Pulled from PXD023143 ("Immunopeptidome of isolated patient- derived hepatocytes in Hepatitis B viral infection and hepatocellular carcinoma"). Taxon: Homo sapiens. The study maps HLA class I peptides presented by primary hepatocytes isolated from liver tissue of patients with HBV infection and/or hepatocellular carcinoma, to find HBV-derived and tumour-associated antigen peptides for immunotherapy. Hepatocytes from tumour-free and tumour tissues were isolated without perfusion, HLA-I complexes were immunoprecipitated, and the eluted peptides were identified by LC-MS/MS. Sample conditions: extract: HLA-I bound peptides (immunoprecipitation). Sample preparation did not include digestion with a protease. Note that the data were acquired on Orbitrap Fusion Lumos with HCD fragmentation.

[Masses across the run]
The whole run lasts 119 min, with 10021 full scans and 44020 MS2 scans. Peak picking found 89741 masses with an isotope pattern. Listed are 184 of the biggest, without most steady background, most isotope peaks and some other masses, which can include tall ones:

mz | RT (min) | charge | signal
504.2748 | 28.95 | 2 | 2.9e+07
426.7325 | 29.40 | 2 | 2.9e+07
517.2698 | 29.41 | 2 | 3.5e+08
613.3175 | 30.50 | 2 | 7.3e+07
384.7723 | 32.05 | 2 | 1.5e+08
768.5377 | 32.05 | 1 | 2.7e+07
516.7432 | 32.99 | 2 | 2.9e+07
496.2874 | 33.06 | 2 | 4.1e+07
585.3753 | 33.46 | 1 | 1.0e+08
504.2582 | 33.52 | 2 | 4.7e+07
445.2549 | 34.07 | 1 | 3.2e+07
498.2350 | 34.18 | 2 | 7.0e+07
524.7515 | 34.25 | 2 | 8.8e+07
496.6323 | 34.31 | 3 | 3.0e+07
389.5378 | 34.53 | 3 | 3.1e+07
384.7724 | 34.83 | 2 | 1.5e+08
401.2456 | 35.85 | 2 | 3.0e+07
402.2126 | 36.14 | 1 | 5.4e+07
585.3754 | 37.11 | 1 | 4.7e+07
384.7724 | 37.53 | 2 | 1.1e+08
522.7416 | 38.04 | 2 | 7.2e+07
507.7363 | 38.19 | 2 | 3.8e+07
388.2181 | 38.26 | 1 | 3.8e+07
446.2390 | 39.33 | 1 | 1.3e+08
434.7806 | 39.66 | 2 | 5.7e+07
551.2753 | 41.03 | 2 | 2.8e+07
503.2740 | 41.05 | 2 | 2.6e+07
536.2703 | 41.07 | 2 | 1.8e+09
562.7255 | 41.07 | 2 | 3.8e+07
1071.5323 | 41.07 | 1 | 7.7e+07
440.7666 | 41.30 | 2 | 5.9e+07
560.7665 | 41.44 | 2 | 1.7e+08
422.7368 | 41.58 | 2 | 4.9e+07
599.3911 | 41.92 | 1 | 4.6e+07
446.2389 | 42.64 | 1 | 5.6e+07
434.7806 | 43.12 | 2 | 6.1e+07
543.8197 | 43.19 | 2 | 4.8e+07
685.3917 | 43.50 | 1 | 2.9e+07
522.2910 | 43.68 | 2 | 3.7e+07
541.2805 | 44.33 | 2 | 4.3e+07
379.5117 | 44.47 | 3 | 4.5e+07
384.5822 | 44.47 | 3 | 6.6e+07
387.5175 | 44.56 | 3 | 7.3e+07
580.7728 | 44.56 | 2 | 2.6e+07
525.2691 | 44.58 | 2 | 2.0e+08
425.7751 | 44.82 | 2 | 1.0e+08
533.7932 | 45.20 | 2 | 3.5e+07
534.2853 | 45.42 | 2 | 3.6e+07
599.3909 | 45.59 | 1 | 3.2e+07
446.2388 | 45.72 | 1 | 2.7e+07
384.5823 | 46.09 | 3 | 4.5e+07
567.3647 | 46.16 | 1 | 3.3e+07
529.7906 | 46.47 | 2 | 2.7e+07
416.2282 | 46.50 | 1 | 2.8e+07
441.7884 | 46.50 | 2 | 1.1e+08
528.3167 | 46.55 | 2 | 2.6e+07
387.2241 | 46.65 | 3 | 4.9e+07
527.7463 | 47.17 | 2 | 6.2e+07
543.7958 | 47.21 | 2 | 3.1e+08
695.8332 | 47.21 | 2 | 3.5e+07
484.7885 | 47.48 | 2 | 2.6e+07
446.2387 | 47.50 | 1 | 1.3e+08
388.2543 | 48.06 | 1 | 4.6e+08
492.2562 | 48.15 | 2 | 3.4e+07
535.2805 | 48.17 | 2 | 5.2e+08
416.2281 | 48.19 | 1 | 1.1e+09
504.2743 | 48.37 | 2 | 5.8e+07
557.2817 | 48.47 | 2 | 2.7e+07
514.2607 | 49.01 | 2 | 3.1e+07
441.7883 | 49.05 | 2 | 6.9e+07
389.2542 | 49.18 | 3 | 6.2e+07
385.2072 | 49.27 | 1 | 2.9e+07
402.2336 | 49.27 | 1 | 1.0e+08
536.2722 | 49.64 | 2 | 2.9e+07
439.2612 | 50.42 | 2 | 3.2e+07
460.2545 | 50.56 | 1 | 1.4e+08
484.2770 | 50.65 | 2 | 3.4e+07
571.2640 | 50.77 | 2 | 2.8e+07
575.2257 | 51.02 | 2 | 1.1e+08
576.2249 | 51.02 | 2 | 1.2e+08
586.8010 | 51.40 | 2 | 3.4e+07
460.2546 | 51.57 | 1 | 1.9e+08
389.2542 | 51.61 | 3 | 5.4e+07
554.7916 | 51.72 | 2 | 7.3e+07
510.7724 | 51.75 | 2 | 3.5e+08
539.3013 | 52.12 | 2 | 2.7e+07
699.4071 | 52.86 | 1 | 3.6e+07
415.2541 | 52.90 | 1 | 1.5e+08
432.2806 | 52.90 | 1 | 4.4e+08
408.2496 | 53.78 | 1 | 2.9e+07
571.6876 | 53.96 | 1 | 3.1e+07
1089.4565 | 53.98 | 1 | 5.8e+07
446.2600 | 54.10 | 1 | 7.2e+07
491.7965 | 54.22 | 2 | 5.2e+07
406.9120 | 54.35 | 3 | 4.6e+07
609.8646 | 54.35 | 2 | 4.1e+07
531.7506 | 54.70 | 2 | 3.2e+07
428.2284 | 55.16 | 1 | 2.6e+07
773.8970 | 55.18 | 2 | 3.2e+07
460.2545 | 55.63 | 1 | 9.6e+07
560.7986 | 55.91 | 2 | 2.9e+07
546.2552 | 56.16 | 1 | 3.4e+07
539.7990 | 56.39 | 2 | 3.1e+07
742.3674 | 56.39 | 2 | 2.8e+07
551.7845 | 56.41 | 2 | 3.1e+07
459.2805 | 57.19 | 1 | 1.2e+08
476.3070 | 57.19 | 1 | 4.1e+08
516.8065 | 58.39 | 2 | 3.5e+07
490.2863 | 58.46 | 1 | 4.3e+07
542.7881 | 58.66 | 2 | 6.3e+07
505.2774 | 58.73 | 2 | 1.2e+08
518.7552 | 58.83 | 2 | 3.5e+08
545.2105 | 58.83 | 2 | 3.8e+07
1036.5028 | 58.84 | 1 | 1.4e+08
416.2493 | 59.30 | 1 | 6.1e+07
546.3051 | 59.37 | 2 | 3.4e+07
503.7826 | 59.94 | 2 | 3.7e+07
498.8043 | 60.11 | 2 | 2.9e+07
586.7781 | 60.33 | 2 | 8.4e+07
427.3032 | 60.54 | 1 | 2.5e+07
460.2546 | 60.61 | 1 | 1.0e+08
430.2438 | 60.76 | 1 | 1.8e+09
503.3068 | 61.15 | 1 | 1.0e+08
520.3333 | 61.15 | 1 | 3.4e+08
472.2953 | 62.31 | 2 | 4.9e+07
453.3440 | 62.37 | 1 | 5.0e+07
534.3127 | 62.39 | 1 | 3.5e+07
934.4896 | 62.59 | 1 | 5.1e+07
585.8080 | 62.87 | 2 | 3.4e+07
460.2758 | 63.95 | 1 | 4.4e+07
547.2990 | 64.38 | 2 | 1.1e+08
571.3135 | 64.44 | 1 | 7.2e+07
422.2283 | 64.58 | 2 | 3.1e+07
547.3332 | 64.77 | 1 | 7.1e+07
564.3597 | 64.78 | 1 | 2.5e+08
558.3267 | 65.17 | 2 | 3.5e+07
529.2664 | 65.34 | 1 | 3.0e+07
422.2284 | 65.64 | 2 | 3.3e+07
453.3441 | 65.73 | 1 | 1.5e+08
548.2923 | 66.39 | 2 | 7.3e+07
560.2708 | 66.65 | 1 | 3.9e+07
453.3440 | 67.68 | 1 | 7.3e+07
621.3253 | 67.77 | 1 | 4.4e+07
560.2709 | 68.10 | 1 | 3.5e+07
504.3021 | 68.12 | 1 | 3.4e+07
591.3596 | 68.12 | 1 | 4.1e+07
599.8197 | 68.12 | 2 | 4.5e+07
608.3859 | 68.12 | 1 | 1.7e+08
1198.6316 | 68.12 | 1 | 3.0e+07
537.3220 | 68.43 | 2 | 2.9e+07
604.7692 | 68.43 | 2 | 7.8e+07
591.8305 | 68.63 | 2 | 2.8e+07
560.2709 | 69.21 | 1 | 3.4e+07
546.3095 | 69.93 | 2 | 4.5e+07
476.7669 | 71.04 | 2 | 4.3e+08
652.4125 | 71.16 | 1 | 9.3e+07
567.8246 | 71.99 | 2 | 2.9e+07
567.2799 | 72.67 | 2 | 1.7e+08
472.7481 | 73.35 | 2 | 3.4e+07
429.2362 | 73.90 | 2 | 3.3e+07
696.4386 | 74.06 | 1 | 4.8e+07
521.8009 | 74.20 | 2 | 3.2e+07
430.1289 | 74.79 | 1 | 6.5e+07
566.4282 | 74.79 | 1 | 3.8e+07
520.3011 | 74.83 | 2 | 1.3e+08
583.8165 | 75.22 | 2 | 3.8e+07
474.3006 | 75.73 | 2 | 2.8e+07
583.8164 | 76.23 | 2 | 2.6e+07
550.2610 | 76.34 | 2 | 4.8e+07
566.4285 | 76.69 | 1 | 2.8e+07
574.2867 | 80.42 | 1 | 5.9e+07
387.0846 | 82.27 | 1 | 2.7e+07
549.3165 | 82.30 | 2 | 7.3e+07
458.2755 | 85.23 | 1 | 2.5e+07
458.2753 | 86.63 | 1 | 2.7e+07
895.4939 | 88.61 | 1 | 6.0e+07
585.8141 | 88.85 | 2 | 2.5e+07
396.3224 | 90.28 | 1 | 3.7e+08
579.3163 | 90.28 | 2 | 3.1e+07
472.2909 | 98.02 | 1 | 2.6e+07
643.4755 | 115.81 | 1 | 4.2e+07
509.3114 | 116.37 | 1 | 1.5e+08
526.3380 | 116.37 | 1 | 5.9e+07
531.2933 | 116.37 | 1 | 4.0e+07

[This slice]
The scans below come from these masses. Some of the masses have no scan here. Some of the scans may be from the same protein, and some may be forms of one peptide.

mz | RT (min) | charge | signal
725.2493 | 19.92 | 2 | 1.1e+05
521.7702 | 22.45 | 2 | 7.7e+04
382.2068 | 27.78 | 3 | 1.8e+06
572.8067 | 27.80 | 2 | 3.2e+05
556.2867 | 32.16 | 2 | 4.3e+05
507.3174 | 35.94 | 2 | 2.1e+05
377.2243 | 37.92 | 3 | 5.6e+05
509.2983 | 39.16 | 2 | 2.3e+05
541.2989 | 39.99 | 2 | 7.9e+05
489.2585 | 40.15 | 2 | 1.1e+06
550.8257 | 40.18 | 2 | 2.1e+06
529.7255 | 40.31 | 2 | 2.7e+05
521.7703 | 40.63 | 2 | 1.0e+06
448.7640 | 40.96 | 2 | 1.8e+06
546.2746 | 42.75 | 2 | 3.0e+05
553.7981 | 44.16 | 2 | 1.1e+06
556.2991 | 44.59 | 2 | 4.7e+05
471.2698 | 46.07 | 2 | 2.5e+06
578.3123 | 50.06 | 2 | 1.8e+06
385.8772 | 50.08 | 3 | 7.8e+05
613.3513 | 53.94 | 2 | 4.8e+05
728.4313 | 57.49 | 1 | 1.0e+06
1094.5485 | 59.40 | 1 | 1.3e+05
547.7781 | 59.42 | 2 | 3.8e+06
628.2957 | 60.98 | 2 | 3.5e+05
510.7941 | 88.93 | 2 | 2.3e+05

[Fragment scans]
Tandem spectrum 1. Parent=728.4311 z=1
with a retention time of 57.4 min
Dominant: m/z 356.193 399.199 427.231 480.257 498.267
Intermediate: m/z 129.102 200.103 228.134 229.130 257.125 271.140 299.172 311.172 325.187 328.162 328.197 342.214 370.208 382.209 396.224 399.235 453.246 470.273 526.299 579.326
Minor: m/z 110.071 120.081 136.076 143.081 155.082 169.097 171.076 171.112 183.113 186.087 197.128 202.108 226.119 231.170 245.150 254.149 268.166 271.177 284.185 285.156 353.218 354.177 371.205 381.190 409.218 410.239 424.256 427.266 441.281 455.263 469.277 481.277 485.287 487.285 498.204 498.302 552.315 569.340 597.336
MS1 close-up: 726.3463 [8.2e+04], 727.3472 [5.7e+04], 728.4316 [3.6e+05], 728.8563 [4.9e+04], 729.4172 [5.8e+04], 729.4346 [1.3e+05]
Best hit: AAVGAGAVL 0.80; alternatively GAVAGAAVL 0.05; alternatively AAAAAAAVI 0.05
More than one peptide fits the precursor and some of the fragments.
Protein: Transmembrane protein 160 (TMEM160, Q9NX00), if the peptide is right
Labelled peaks (first sequence): y(2)+ +VL (231.17) | y(6)+ (487.29) | b(2)+ +AA (143.08) | b(4)+ +VG (299.17) | b(5)+ +A (370.21) | b(6)+ +G (427.23) | b(7)+ +A (498.27) | b(8)+ +V (597.34) | b(6)-H2O+ (409.22) | b(7)-H2O+ (480.26) | b(8)-H2O+ (579.33) | a(4)+ (271.18) | a(5)+ (342.21) | a(6)+ (399.24) | a(7)+ (470.27) | a(8)+ (569.34) | int(GAG) (186.09) | int(AGA) (200.10) | int(AVG) (228.13) | int(GAGA) (257.13) | int(VGAG) (285.16)

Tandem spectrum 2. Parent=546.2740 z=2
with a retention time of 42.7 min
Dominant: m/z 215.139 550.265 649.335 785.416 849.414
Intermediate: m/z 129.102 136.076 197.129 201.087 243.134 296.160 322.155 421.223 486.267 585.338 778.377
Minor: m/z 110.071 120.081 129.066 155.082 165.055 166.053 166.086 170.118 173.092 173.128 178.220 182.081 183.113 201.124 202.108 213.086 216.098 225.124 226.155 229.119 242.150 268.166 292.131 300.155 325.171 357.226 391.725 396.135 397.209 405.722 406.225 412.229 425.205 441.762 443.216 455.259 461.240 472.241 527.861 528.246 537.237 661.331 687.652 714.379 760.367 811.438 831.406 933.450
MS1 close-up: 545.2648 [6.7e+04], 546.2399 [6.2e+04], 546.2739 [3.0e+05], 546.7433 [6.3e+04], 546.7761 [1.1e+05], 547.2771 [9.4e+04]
Best hit: EIAEVEVRM(ox) 0.99
Protein: Inositol polyphosphate multikinase (IPMK, Q8NFU5)
Labelled peaks: y(1)+ +M(ox) (166.05) | y(2)+ +R (322.16) | y(3)+ +V (421.22) | y(4)+ +E (550.27) | y(5)+ +V (649.34) | y(5)++ (325.17) | y(6)+ +E (778.38) | y(7)+ +A (849.41) | b(2)+ +EI (243.13) | b(4)+ +AE (443.22) | y(3)-CH4SO+ (357.23) | y(4)-CH4SO+ (486.27) | y(5)-CH4SO+ (585.34) | y(6)-CH4SO+ (714.38) | y(6)-H2O+ (760.37) | y(7)-CH4SO+ (785.42) | y(7)-H2O+ (831.41) | b(2)-H2O+ (225.12) | b(3)-H2O+ (296.16) | a(2)+ (215.14) | int(AE-CO) (173.09) | int(AE) (201.09) | int(EV-CO) (201.12) | int(EV) (229.12) | int(AEV) (300.16)

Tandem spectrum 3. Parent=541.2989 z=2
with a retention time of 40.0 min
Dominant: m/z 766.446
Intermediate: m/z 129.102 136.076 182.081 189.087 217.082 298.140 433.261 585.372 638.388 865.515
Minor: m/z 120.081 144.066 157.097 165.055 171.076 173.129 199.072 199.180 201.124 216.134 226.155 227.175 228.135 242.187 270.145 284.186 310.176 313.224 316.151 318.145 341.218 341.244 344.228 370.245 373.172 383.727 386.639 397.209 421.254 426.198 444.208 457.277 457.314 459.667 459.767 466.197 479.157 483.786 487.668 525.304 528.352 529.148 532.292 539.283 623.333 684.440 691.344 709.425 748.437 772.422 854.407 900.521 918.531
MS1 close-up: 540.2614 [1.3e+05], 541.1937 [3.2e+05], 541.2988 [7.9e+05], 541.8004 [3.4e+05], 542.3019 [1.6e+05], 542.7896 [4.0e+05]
Best hit: DTVGALKSKY 0.99
Protein: Transmembrane and ubiquitin-like domain-containing protein 2 (TMUB2, Q71RG4)
Labelled peaks: y(1)+ +Y (182.08) | y(2)+ +K (310.18) | y(3)+ +S (397.21) | y(4)+ +K (525.30) | y(5)+ +L (638.39) | y(6)+ +A (709.43) | y(7)+ +G (766.45) | y(7)++ (383.73) | y(8)+ +V (865.52) | y(8)++ (433.26) | y(9)++ +T (483.79) | b(2)+ +DT (217.08) | b(3)+ +V (316.15) | b(4)+ +G (373.17) | b(5)+ +A (444.21) | b(8)+ +LKS (772.42) | b(9)+ +K (900.52) | y(7)-H2O+ (748.44) | b(2)-H2O+ (199.07) | b(3)-H2O+ (298.14) | b(5)-H2O+ (426.20) | b(6)-H2O+ (539.28) | a(2)+ (189.09) | precursor-H2O++ (532.29) | int(VG-CO) (129.10) | int(VG) (157.10) | int(TV-CO) (173.13) | int(TV) (201.12) | int(KS) (216.13) | int(VGA) (228.14) | int(LK) (242.19) | int(ALK) (313.22) | int(VGAL) (341.22) | int(KSK) (344.23) | int(GALK) (370.25) | int(LKSK) (457.31) | Imm-Y (136.08)

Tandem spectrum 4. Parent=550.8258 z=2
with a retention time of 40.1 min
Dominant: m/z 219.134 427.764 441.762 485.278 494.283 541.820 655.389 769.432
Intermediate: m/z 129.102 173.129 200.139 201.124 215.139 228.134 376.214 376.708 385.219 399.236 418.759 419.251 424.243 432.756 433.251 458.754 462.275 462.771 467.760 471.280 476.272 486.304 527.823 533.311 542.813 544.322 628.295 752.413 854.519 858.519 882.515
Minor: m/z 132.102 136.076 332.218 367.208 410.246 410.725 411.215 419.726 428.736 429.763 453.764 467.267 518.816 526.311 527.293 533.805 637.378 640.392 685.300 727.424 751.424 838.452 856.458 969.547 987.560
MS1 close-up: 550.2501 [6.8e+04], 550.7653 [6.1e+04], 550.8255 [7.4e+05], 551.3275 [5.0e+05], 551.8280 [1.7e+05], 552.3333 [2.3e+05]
Best hit: EIRQKNLSL 0.99
Protein: Crooked neck-like protein 1 (CRNKL1, Q9BZJ0)
Labelled peaks: y(1)+ +L (132.10) | y(2)+ +S (219.13) | y(3)+ +L (332.22) | y(7)+ (858.52) | y(7)++ (429.76) | y(8)++ +I (486.30) | b(3)+ +EIR (399.24) | b(4)+ +Q (527.29) | b(5)+ +K (655.39) | b(6)+ +N (769.43) | b(6)++ (385.22) | b(7)+ +L (882.52) | b(7)++ (441.76) | b(8)+ +S (969.55) | b(8)++ (485.28) | y(2)-H2O+ (201.12) | b(5)-H2O+ (637.38) | b(6)-H2O+ (751.42) | b(6)-H2O++ (376.21) | b(6)-NH3++ (376.71) | b(7)-H2O++ (432.76) | b(7)-NH3++ (433.25) | b(8)-H2O++ (476.27) | a(2)+ (215.14) | a(7)+ (854.52) | precursor-H2O++ (541.82) | int(NL-CO) (200.14) | int(NL) (228.13)

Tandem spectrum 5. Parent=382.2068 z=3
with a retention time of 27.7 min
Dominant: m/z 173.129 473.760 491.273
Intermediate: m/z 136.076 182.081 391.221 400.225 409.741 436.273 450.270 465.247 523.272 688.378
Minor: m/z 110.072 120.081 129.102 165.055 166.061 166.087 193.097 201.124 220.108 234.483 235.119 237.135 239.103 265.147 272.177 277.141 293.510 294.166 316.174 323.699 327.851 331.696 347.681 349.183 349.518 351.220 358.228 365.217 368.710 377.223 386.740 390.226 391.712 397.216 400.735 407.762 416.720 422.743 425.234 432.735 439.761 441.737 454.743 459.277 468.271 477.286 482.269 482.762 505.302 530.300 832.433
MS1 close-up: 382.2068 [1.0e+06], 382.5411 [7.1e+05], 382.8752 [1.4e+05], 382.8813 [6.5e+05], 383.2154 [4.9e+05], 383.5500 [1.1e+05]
Best hit: VHRPRM(ox)IGY 0.99
Protein: Solute carrier organic anion transporter family member 2B1 (SLCO2B1, O94956)
Labelled peaks: y(1)+ +Y (182.08) | y(2)+ +G (239.10) | y(7)++ (454.74) | y(8)++ +H (523.27) | y(8)+++ (349.18) | b(2)+ +VH (237.14) | b(5)++ +RPR (323.70) | b(6)++ +M(ox) (397.22) | b(8)++ +IG (482.27) | y(6)-CH4SO+ (688.38) | y(7)-CH4SO++ (422.74) | y(8)-CH4SO++ (491.27) | b(8)-NH3++ (473.76) | int(HRP) (391.22) | Imm-H (110.07) | Imm-Y (136.08) | y(8)+++ isotope (349.52)

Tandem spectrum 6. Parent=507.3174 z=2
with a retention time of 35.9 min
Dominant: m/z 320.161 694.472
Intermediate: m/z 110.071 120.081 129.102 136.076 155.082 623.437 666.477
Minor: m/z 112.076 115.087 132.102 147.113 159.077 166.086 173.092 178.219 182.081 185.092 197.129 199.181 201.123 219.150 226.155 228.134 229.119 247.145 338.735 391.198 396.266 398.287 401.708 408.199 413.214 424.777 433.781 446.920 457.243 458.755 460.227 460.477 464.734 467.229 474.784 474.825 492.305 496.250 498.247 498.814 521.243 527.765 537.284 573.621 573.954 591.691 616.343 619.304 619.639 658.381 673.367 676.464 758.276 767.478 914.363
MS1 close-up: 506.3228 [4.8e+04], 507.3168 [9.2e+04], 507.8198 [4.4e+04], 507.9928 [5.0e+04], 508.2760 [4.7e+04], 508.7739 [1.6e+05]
Best hit: RKIPKAPGF 0.99
Protein: Fructosamine-3-kinase (FN3K, Q9H479)
Labelled peaks: y(1)+ +F (166.09) | y(3)+ +PG (320.16) | y(4)+ +A (391.20) | y(6)+ +PK (616.34) | b(3)+ +RKI (398.29) | b(5)+ +PK (623.44) | b(6)+ +A (694.47) | b(7)++ +P (396.27) | b(8)++ +G (424.78) | b(6)-H2O+ (676.46) | b(6)-H2O++ (338.74) | a(6)+ (666.48) | int(PG) (155.08) | int(PK) (226.16) | Imm-F (120.08)

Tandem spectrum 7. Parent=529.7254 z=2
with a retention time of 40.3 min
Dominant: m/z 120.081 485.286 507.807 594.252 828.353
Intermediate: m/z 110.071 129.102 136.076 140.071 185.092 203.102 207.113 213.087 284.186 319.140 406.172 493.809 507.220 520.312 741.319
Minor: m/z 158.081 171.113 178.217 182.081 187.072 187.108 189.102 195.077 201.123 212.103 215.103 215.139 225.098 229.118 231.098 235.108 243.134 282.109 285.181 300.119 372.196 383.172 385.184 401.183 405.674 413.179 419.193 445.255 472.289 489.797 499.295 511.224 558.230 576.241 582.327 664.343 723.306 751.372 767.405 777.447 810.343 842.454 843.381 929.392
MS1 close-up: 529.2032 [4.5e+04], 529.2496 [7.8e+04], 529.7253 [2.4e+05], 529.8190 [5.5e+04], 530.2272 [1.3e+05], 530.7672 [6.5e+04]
Best hit: ETSFSTSHY 0.99
Protein: Pro-neuregulin-1, membrane-bound isoform (NRG1, Q02297)
Labelled peaks: y(1)+ +Y (182.08) | y(2)+ +H (319.14) | y(3)+ +S (406.17) | y(4)+ +T (507.22) | y(5)+ +S (594.25) | y(6)+ +F (741.32) | y(7)+ +S (828.35) | y(8)+ +T (929.39) | b(2)+ +ET (231.10) | y(5)-H2O+ (576.24) | y(6)-H2O+ (723.31) | y(7)-H2O+ (810.34) | y(7)-H2O++ (405.67) | b(2)-H2O+ (213.09) | b(3)-H2O+ (300.12) | a(2)+ (203.10) | int(SF-CO) (207.11) | int(SH) (225.10) | int(SF) (235.11) | int(STSH) (413.18) | Imm-H (110.07) | Imm-F (120.08) | Imm-Y (136.08)

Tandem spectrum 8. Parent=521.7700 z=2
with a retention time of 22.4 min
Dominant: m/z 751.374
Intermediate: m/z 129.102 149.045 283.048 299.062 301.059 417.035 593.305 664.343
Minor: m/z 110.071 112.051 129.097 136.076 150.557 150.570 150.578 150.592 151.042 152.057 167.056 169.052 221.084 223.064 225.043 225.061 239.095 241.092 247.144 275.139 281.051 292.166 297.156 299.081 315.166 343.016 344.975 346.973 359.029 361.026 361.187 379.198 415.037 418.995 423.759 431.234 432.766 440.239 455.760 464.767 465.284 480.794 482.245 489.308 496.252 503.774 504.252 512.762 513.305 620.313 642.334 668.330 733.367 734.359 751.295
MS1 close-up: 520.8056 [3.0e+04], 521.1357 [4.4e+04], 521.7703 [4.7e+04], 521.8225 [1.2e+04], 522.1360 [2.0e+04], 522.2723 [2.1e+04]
Best hit: YKSAPARSY 0.99
Protein: Membrane-bound acylglycerophosphatidylinositol O-acyltransferase MBOAT7 (MBOAT7, Q96N66)
Labelled peaks: y(4)+ (496.25) | y(5)+ +P (593.31) | y(5)++ (297.16) | y(6)+ +A (664.34) | y(7)+ +S (751.37) | y(8)++ +K (440.24) | b(2)+ +YK (292.17) | b(3)+ +S (379.20) | b(8)++ (431.23) | y(7)-H2O+ (733.37) | b(2)-NH3+ (275.14) | b(3)-H2O+ (361.19) | precursor-H2O++ (512.76) | Imm-Y (136.08)

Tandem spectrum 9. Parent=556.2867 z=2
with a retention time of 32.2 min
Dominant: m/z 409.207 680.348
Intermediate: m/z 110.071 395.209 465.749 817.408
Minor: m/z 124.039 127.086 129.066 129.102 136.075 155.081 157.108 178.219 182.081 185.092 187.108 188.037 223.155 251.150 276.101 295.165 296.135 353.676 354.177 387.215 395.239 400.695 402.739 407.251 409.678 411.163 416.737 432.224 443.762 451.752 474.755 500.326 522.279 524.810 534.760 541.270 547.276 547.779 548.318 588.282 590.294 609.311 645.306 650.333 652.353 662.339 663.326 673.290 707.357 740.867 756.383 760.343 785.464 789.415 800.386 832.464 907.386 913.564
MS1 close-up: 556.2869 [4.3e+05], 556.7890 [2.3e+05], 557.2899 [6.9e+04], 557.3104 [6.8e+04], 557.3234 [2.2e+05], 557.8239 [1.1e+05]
Best hit: RHIDSAHLY 0.99
Protein: Aldo-keto reductase family 1 member C1 (AKR1C1, Q04828) (or a close relative)
Labelled peaks: y(1)+ +Y (182.08) | y(2)+ +L (295.17) | y(3)+ +H (432.22) | y(5)+ +SA (590.29) | b(3)+ +RHI (407.25) | b(4)+ +D (522.28) | b(5)+ +S (609.31) | b(6)+ +A (680.35) | b(7)+ +H (817.41) | b(7)++ (409.21) | b(8)++ +L (465.75) | b(6)-H2O+ (662.34) | b(6)-NH3+ (663.33) | b(7)-NH3+ (800.39) | b(7)-NH3++ (400.70) | a(6)+ (652.35) | a(7)+ (789.42) | precursor-H2O++ (547.28) | int(HI-CO) (223.16) | int(HI) (251.15) | int(SAH) (296.14) | int(DSAH) (411.16) | Imm-H (110.07) | Imm-Y (136.08)

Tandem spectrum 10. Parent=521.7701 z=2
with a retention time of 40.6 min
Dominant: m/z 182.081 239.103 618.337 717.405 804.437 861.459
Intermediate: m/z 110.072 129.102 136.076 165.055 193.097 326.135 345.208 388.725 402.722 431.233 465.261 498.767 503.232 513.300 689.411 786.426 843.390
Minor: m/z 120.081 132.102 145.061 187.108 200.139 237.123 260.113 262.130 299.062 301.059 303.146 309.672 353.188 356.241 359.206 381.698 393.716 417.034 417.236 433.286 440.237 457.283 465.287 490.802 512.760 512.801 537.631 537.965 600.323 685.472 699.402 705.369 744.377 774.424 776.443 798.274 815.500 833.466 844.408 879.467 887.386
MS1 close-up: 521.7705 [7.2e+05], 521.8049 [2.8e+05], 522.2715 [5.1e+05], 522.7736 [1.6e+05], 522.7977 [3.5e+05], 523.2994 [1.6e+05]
Best hit: AKRFDVSGY 0.99
Protein: Protein disulfide-isomerase A4 (PDIA4, P13667)
Labelled peaks: y(1)+ +Y (182.08) | y(2)+ +G (239.10) | y(3)+ +S (326.14) | b(2)+ +AK (200.14) | b(3)+ +R (356.24) | b(5)+ +FD (618.34) | b(5)++ (309.67) | b(6)+ +V (717.41) | b(6)++ (359.21) | b(7)+ +S (804.44) | b(7)++ (402.72) | b(8)+ +G (861.46) | b(8)++ (431.23) | b(5)-H2O+ (600.32) | b(7)-H2O+ (786.43) | b(7)-H2O++ (393.72) | a(6)+ (689.41) | a(7)+ (776.44) | a(8)+ (833.47) | precursor-H2O++ (512.76) | int(SG) (145.06) | int(VS) (187.11) | Imm-F (120.08) | Imm-Y (136.08)

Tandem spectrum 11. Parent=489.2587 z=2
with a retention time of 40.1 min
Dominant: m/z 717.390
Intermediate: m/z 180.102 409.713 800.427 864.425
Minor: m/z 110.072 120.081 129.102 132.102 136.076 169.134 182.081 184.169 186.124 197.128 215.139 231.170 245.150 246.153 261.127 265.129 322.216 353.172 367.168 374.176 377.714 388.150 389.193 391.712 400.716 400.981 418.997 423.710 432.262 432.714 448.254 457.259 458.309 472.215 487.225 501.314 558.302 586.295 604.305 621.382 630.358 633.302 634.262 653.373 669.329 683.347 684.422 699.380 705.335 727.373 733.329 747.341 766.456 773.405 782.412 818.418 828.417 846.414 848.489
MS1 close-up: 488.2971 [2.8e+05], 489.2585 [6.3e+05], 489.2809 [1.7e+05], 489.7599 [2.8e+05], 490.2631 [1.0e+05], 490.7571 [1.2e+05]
Best hit: IM(ox)SERNVL 0.99
Protein: Serine/threonine-protein kinase Sgk1 (SGK1, O00141)
Labelled peaks: y(1)+ +L (132.10) | y(2)+ +V (231.17) | y(4)+ +RN (501.31) | y(5)+ +E (630.36) | y(6)+ +S (717.39) | y(7)+ +M(ox) (864.43) | y(7)++ (432.71) | b(2)+ +IM(ox) (261.13) | b(5)+ +SER (633.30) | b(6)+ +N (747.34) | b(6)++ (374.18) | b(7)+ +V (846.41) | b(7)++ (423.71) | y(6)-H2O+ (699.38) | y(7)-CH4SO+ (800.43) | y(7)-CH4SO++ (400.72) | b(2)-CH4SO+ (197.13) | b(6)-CH4SO+ (683.35) | b(7)-CH4SO+ (782.41) | a(7)+ (818.42) | precursor-CH4SO++ (457.26) | int(SERN) (487.23)

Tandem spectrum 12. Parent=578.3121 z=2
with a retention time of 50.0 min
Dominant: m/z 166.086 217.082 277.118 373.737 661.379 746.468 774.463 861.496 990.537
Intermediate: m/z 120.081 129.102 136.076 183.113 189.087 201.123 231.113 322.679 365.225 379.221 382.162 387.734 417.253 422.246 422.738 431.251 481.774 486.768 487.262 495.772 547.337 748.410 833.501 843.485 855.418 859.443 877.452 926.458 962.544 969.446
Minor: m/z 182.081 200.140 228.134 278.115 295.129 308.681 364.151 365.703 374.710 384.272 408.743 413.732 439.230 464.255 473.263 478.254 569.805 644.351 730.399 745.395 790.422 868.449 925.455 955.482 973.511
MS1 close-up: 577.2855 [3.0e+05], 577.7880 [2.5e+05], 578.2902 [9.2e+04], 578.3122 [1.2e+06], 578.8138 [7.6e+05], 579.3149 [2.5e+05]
Best hit: RKVYNISEF 0.99
Protein: Acyl-CoA (8-3)-desaturase (FADS1, O60427)
Labelled peaks: y(1)+ +F (166.09) | y(2)+ +E (295.13) | y(3)+ +S (382.16) | b(3)+ +RKV (384.27) | b(4)+ +Y (547.34) | b(5)+ +N (661.38) | b(6)+ +I (774.46) | b(6)++ (387.73) | b(7)+ +S (861.50) | b(7)++ (431.25) | b(8)+ +E (990.54) | b(8)++ (495.77) | y(2)-H2O+ (277.12) | y(3)-H2O+ (364.15) | b(5)-NH3+ (644.35) | b(5)-NH3++ (322.68) | b(6)-NH3++ (379.22) | b(7)-H2O+ (843.49) | b(7)-H2O++ (422.25) | b(7)-NH3++ (422.74) | b(8)-NH3+ (973.51) | b(8)-H2O++ (486.77) | b(8)-NH3++ (487.26) | a(6)+ (746.47) | a(7)+ (833.50) | a(8)+ (962.54) | int(IS-H2O) (183.11) | int(SE-CO) (189.09) | int(NI-CO) (200.14) | int(IS) (201.12) | int(SE) (217.08) | int(NI) (228.13) | int(YN) (278.12) | Imm-F (120.08) | Imm-Y (136.08)

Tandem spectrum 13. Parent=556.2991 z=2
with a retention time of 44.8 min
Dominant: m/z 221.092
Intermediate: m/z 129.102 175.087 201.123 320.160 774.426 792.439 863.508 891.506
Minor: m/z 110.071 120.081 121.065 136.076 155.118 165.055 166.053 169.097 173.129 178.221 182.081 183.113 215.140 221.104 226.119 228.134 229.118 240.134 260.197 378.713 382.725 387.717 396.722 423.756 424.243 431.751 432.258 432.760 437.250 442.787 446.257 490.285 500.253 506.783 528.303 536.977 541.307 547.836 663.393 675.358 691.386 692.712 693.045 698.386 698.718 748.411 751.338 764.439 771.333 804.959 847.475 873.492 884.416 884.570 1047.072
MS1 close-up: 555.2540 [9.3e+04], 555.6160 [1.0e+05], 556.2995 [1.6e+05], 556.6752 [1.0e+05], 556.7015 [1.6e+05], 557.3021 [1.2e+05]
Best hit: not identified

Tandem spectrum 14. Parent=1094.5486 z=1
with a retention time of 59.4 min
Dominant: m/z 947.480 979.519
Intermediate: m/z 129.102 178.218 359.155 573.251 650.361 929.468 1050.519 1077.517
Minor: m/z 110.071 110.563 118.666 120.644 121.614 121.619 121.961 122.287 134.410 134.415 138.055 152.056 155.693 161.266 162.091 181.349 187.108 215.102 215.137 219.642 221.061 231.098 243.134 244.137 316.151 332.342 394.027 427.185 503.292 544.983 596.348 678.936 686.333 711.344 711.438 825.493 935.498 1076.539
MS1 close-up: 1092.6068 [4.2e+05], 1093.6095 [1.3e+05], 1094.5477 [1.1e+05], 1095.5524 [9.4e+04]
Best hit: DVTEQISRF 0.99
Protein: TATA box-binding protein-associated factor RNA polymerase I subunit C (TAF1C, Q15572)
Labelled peaks: y(5)+ (650.36) | y(8)+ +VTE (979.52) | b(2)+ +DV (215.10) | b(3)+ +T (316.15) | b(5)+ +EQ (573.25) | b(6)+ +I (686.33) | b(8)+ +SR (929.47) | b(4)-H2O+ (427.19) | a(2)+ (187.11) | precursor-H2O+ (1076.54) | precursor-NH3+ (1077.52) | int(TEQ) (359.16)

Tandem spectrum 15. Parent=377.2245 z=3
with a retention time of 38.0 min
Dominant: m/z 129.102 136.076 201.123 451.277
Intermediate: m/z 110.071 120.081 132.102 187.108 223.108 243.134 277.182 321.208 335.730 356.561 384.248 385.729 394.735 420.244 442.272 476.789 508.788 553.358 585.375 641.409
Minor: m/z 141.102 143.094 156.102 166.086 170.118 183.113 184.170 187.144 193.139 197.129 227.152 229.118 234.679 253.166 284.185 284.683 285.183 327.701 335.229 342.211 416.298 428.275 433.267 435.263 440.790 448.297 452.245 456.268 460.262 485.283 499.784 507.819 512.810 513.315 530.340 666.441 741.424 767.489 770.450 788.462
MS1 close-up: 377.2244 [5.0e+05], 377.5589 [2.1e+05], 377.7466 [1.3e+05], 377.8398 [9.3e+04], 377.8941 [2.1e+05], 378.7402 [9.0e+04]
Best hit: DLLRKDKEL 0.99
Protein: RNA polymerase II subunit A C-terminal domain phosphatase SSU72 (SSU72, Q9NP77)
Labelled peaks: y(1)+ +L (132.10) | y(6)+ (788.46) | y(6)++ (394.74) | y(7)++ +L (451.28) | y(8)++ +L (507.82) | b(2)+ +DL (229.12) | b(6)+ (741.42) | b(7)++ +K (435.26) | b(8)++ +E (499.78) | y(2)-H2O+ (243.13) | y(6)-H2O+ (770.45) | y(6)-H2O++ (385.73) | y(7)-H2O++ (442.27) | a(2)+ (201.12) | int(LRKD) (513.32)

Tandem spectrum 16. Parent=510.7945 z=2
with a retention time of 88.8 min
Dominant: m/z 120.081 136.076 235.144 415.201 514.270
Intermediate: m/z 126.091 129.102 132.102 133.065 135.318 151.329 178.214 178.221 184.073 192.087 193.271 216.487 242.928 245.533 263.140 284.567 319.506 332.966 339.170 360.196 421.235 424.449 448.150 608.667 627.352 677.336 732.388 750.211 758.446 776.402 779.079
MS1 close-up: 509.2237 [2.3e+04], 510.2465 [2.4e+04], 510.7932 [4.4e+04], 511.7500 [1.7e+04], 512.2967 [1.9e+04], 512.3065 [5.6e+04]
Best hit: VYPAVM(ox)VLL 0.99
Protein: Limb region 1 protein homolog (LMBR1, Q8WVP7)
Labelled peaks: y(1)+ +L (132.10) | y(7)+ (758.45) | b(2)+ +VY (263.14) | b(3)+ +P (360.20) | b(6)+ +AVM(ox) (677.34) | b(7)+ +V (776.40) | a(2)+ (235.14) | int(PAVM(ox)) (415.20) | int(PAVM(ox)V) (514.27) | int(PAVM(ox)VL) (627.35) | Imm-Y (136.08)

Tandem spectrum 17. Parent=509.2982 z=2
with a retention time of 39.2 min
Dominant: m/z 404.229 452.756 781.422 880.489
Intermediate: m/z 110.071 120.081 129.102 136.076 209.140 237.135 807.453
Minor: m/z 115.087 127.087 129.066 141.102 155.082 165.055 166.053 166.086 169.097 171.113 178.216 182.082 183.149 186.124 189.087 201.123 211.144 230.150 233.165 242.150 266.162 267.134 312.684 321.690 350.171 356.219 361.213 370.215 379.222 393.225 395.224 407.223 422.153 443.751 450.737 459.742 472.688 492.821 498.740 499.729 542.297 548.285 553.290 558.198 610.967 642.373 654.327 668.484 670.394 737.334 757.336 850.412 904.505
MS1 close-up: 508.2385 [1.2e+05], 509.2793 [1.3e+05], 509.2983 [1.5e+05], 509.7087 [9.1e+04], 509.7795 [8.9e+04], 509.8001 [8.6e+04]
Best hit: IPHKKFTF 0.99
Protein: Crooked neck-like protein 1 (CRNKL1, Q9BZJ0)
Labelled peaks: y(1)+ +F (166.09) | y(2)+ +T (267.13) | y(4)+ +KF (542.30) | y(5)+ +K (670.39) | y(6)+ +H (807.45) | y(6)++ (404.23) | y(7)+ +P (904.51) | y(7)++ (452.76) | b(2)+ +IP (211.14) | y(6)-H2O++ (395.22) | y(7)-H2O++ (443.75) | a(2)+ (183.15) | Imm-H (110.07) | Imm-F (120.08)

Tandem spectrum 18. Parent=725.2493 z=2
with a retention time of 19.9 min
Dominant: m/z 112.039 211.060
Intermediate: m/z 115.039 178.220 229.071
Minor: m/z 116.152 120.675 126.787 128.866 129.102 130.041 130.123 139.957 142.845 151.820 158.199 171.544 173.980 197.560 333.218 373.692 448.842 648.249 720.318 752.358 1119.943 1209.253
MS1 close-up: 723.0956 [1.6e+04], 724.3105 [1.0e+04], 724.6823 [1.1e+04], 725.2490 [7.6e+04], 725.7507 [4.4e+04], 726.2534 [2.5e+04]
Best hit: none found

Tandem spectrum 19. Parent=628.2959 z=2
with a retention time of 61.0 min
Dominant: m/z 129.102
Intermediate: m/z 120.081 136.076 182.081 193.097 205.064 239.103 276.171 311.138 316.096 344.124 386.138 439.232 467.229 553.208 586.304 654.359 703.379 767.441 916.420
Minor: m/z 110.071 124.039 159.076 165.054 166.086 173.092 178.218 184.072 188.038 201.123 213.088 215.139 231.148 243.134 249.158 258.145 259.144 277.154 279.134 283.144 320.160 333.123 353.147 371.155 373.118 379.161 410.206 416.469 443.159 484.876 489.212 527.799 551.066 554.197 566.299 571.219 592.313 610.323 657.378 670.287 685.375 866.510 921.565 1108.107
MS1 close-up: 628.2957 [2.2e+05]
Best hit: FKYFVQGM(ox)GY 0.99
Protein: Protein NDRG1 (NDRG1, Q92597)
Labelled peaks: y(1)+ +Y (182.08) | y(2)+ +G (239.10) | y(3)+ +M(ox) (386.14) | y(4)+ +G (443.16) | y(5)+ +Q (571.22) | y(6)+ +V (670.29) | b(2)+ +FK (276.17) | b(3)+ +Y (439.23) | b(4)+ +F (586.30) | b(5)+ +V (685.38) | y(4)-CH4SO+ (379.16) | y(5)-NH3+ (554.20) | y(8)-CH4SO+ (916.42) | b(2)-NH3+ (259.14) | a(5)+ (657.38) | int(QGM(ox)) (333.12) | int(YFV) (410.21) | Imm-F (120.08) | Imm-Y (136.08)

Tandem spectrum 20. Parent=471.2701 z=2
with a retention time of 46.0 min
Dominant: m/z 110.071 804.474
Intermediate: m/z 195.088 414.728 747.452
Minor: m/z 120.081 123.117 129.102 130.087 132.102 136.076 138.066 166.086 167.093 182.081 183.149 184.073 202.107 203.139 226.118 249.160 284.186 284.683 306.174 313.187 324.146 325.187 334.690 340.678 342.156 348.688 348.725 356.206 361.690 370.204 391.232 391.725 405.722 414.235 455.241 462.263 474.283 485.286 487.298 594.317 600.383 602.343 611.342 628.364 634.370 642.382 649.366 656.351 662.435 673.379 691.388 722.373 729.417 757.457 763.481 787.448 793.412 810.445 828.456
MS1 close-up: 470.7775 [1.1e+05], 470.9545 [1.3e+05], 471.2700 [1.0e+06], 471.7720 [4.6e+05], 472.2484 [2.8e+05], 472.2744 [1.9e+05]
Best hit: HGFLRQAL 0.99
Protein: Protein PML (PML, P29590)
Labelled peaks: y(1)+ +L (132.10) | y(2)+ +A (203.14) | y(4)+ +RQ (487.30) | y(5)+ +L (600.38) | y(6)+ +F (747.45) | y(7)+ +G (804.47) | b(2)+ +HG (195.09) | b(3)+ +F (342.16) | b(4)+ +L (455.24) | b(5)+ +R (611.34) | b(5)++ (306.17) | b(6)++ +Q (370.20) | b(7)+ +A (810.45) | b(7)++ (405.72) | y(3)-H2O+ (313.19) | y(7)-NH3+ (787.45) | b(3)-H2O+ (324.15) | b(5)-NH3+ (594.32) | b(6)-NH3+ (722.37) | b(6)-NH3++ (361.69) | b(7)-NH3+ (793.41) | a(2)+ (167.09) | precursor-H2O++ (462.26) | int(RQA) (356.21) | int(GFLR) (474.28) | Imm-H (110.07) | Imm-F (120.08)

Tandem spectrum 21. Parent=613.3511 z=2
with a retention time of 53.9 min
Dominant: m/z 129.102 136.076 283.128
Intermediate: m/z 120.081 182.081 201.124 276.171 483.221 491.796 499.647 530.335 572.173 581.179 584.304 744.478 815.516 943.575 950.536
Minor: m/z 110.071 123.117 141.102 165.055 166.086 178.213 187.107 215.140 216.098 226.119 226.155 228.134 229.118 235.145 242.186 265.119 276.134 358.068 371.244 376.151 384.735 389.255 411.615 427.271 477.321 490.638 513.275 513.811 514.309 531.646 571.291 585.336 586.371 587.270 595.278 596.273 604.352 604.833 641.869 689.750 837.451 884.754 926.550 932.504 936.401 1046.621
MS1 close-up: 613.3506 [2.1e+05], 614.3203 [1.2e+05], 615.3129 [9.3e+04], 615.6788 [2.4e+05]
Best hit: FKLKNLAQTY 0.99
Protein: Protein PML (PML, P29590)
Labelled peaks: y(1)+ +Y (182.08) | y(2)+ +T (283.13) | y(7)+ (837.45) | y(8)+ +L (950.54) | b(2)+ +FK (276.17) | b(3)+ +L (389.26) | b(6)+ +KNL (744.48) | b(7)+ +A (815.52) | b(8)+ +Q (943.58) | y(2)-H2O+ (265.12) | b(3)-H2O+ (371.24) | b(8)-NH3+ (926.55) | b(9)-H2O++ (513.81) | precursor-H2O++ (604.35) | precursor-NH3++ (604.83) | int(NL) (228.13) | int(KL) (242.19) | Imm-F (120.08) | Imm-Y (136.08)

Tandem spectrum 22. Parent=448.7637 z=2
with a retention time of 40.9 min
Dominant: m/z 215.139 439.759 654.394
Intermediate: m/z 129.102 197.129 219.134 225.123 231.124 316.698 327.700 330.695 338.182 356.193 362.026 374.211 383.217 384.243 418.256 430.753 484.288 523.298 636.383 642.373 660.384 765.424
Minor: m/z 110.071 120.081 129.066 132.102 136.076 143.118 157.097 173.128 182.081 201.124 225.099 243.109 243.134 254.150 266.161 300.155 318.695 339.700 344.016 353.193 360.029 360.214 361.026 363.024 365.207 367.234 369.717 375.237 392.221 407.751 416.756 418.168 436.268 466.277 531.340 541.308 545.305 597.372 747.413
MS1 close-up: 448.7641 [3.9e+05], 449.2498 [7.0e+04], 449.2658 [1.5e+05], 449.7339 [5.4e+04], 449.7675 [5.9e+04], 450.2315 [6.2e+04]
Best hit: ELGIKHSL 0.99
Protein: Liprin-beta-1 (PPFIBP1, Q86W92)
Labelled peaks: y(1)+ +L (132.10) | y(2)+ +S (219.13) | y(3)+ +H (356.19) | y(4)+ +K (484.29) | y(5)+ +I (597.37) | y(6)+ +G (654.39) | y(6)++ (327.70) | y(7)++ +L (384.24) | b(2)+ +EL (243.13) | b(3)+ +G (300.16) | b(6)++ +IKH (339.70) | b(7)+ +S (765.42) | b(7)++ (383.22) | y(2)-H2O+ (201.12) | y(3)-H2O+ (338.18) | y(4)-H2O+ (466.28) | y(6)-H2O+ (636.38) | y(6)-H2O++ (318.70) | y(7)-H2O++ (375.24) | b(2)-H2O+ (225.12) | b(6)-H2O+ (660.38) | b(6)-H2O++ (330.70) | b(7)-H2O+ (747.41) | b(7)-H2O++ (374.21) | a(2)+ (215.14) | precursor-H2O++ (439.76) | int(HS) (225.10) | int(KH) (266.16) | int(KHS) (353.19) | int(GIKH) (436.27) | Imm-H (110.07)

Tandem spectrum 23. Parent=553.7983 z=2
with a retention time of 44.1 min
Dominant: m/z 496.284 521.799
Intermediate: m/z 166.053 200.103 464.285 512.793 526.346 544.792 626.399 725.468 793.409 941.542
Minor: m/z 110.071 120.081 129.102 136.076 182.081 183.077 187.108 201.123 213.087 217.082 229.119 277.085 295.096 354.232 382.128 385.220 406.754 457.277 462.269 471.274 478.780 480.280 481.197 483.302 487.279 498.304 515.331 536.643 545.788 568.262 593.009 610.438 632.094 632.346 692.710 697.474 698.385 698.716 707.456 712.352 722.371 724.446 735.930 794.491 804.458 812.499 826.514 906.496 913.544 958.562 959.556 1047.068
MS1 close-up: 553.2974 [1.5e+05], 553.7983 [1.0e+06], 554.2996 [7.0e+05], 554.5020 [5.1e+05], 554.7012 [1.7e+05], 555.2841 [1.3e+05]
Best hit: DLRLKVSEM(ox) 0.99
Protein: Liprin-beta-1 (PPFIBP1, Q86W92)
Labelled peaks: y(1)+ +M(ox) (166.05) | y(2)+ +E (295.10) | y(3)+ +S (382.13) | y(4)+ +V (481.20) | y(6)+ +LK (722.37) | y(8)++ +LR (496.28) | b(2)+ +DL (229.12) | b(3)+ +R (385.22) | b(4)+ +L (498.30) | b(5)+ +K (626.40) | b(6)+ +V (725.47) | b(7)+ +S (812.50) | b(7)++ (406.75) | b(8)+ +E (941.54) | b(8)++ (471.27) | y(2)-H2O+ (277.09) | y(8)-CH4SO++ (464.29) | y(8)-H2O++ (487.28) | b(6)-H2O+ (707.46) | b(6)-H2O++ (354.23) | b(7)-H2O+ (794.49) | b(8)-H2O++ (462.27) | a(2)+ (201.12) | a(6)+ (697.47) | a(8)+ (913.54) | precursor-CH4SO++ (521.80) | precursor-H2O++ (544.79) | int(VS) (187.11) | int(SE) (217.08)

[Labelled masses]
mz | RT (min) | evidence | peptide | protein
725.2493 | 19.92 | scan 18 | unlabelled | -
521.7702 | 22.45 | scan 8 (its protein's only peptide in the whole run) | YKSAPARSY | MBOAT7 (rests on one peptide)
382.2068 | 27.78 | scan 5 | VHRPRM(ox)IGY | SLCO2B1
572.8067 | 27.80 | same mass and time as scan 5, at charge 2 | VHRPRM(ox)IGY | SLCO2B1
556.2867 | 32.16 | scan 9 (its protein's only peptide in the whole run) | RHIDSAHLY | AKR1C1 (or a close relative) (rests on one peptide)
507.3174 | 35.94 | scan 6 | RKIPKAPGF | FN3K
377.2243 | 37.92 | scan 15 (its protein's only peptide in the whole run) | DLLRKDKEL | SSU72 (rests on one peptide)
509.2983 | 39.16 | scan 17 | IPHKKFTF | CRNKL1
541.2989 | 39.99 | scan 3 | DTVGALKSKY | TMUB2
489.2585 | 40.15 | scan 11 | IM(ox)SERNVL | SGK1
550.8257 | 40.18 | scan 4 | EIRQKNLSL | CRNKL1
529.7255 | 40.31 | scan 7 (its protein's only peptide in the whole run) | ETSFSTSHY | NRG1 (rests on one peptide)
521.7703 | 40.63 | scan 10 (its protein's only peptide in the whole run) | AKRFDVSGY | PDIA4 (rests on one peptide)
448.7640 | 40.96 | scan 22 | ELGIKHSL | PPFIBP1
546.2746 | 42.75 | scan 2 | EIAEVEVRM(ox) | IPMK
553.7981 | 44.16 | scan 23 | DLRLKVSEM(ox) | PPFIBP1
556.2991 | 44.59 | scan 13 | unlabelled | -
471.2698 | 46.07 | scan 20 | HGFLRQAL | PML
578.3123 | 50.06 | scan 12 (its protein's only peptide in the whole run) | RKVYNISEF | FADS1 (rests on one peptide)
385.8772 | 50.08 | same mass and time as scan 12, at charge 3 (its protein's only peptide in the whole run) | RKVYNISEF | FADS1 (rests on one peptide)
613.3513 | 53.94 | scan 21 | FKLKNLAQTY | PML
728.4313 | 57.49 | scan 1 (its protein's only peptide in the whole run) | AAVGAGAVL (uncertain) | TMEM160, if the peptide is right (rests on one peptide)
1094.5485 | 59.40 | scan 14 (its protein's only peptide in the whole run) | DVTEQISRF | TAF1C (rests on one peptide)
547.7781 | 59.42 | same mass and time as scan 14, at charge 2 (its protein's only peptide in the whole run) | DVTEQISRF | TAF1C (rests on one peptide)
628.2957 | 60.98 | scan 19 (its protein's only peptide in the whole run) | FKYFVQGM(ox)GY | NDRG1 (rests on one peptide)
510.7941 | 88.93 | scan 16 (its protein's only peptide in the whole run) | VYPAVM(ox)VLL | LMBR1 (rests on one peptide)

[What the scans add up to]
- Scans 4 and 17: 2 peptides of Crooked neck-like protein 1 (CRNKL1, Q9BZJ0). These scans cover residues 565-572 and 583-591 of its 848 residues.
- Scans 20 and 21: 2 peptides of Protein PML (PML, P29590). These scans cover residues 349-356 and 724-733 of its 882 residues.
- Scans 22 and 23: 2 peptides of Liprin-beta-1 (PPFIBP1, Q86W92). These scans cover residues 209-217 and 689-696 of its 1011 residues.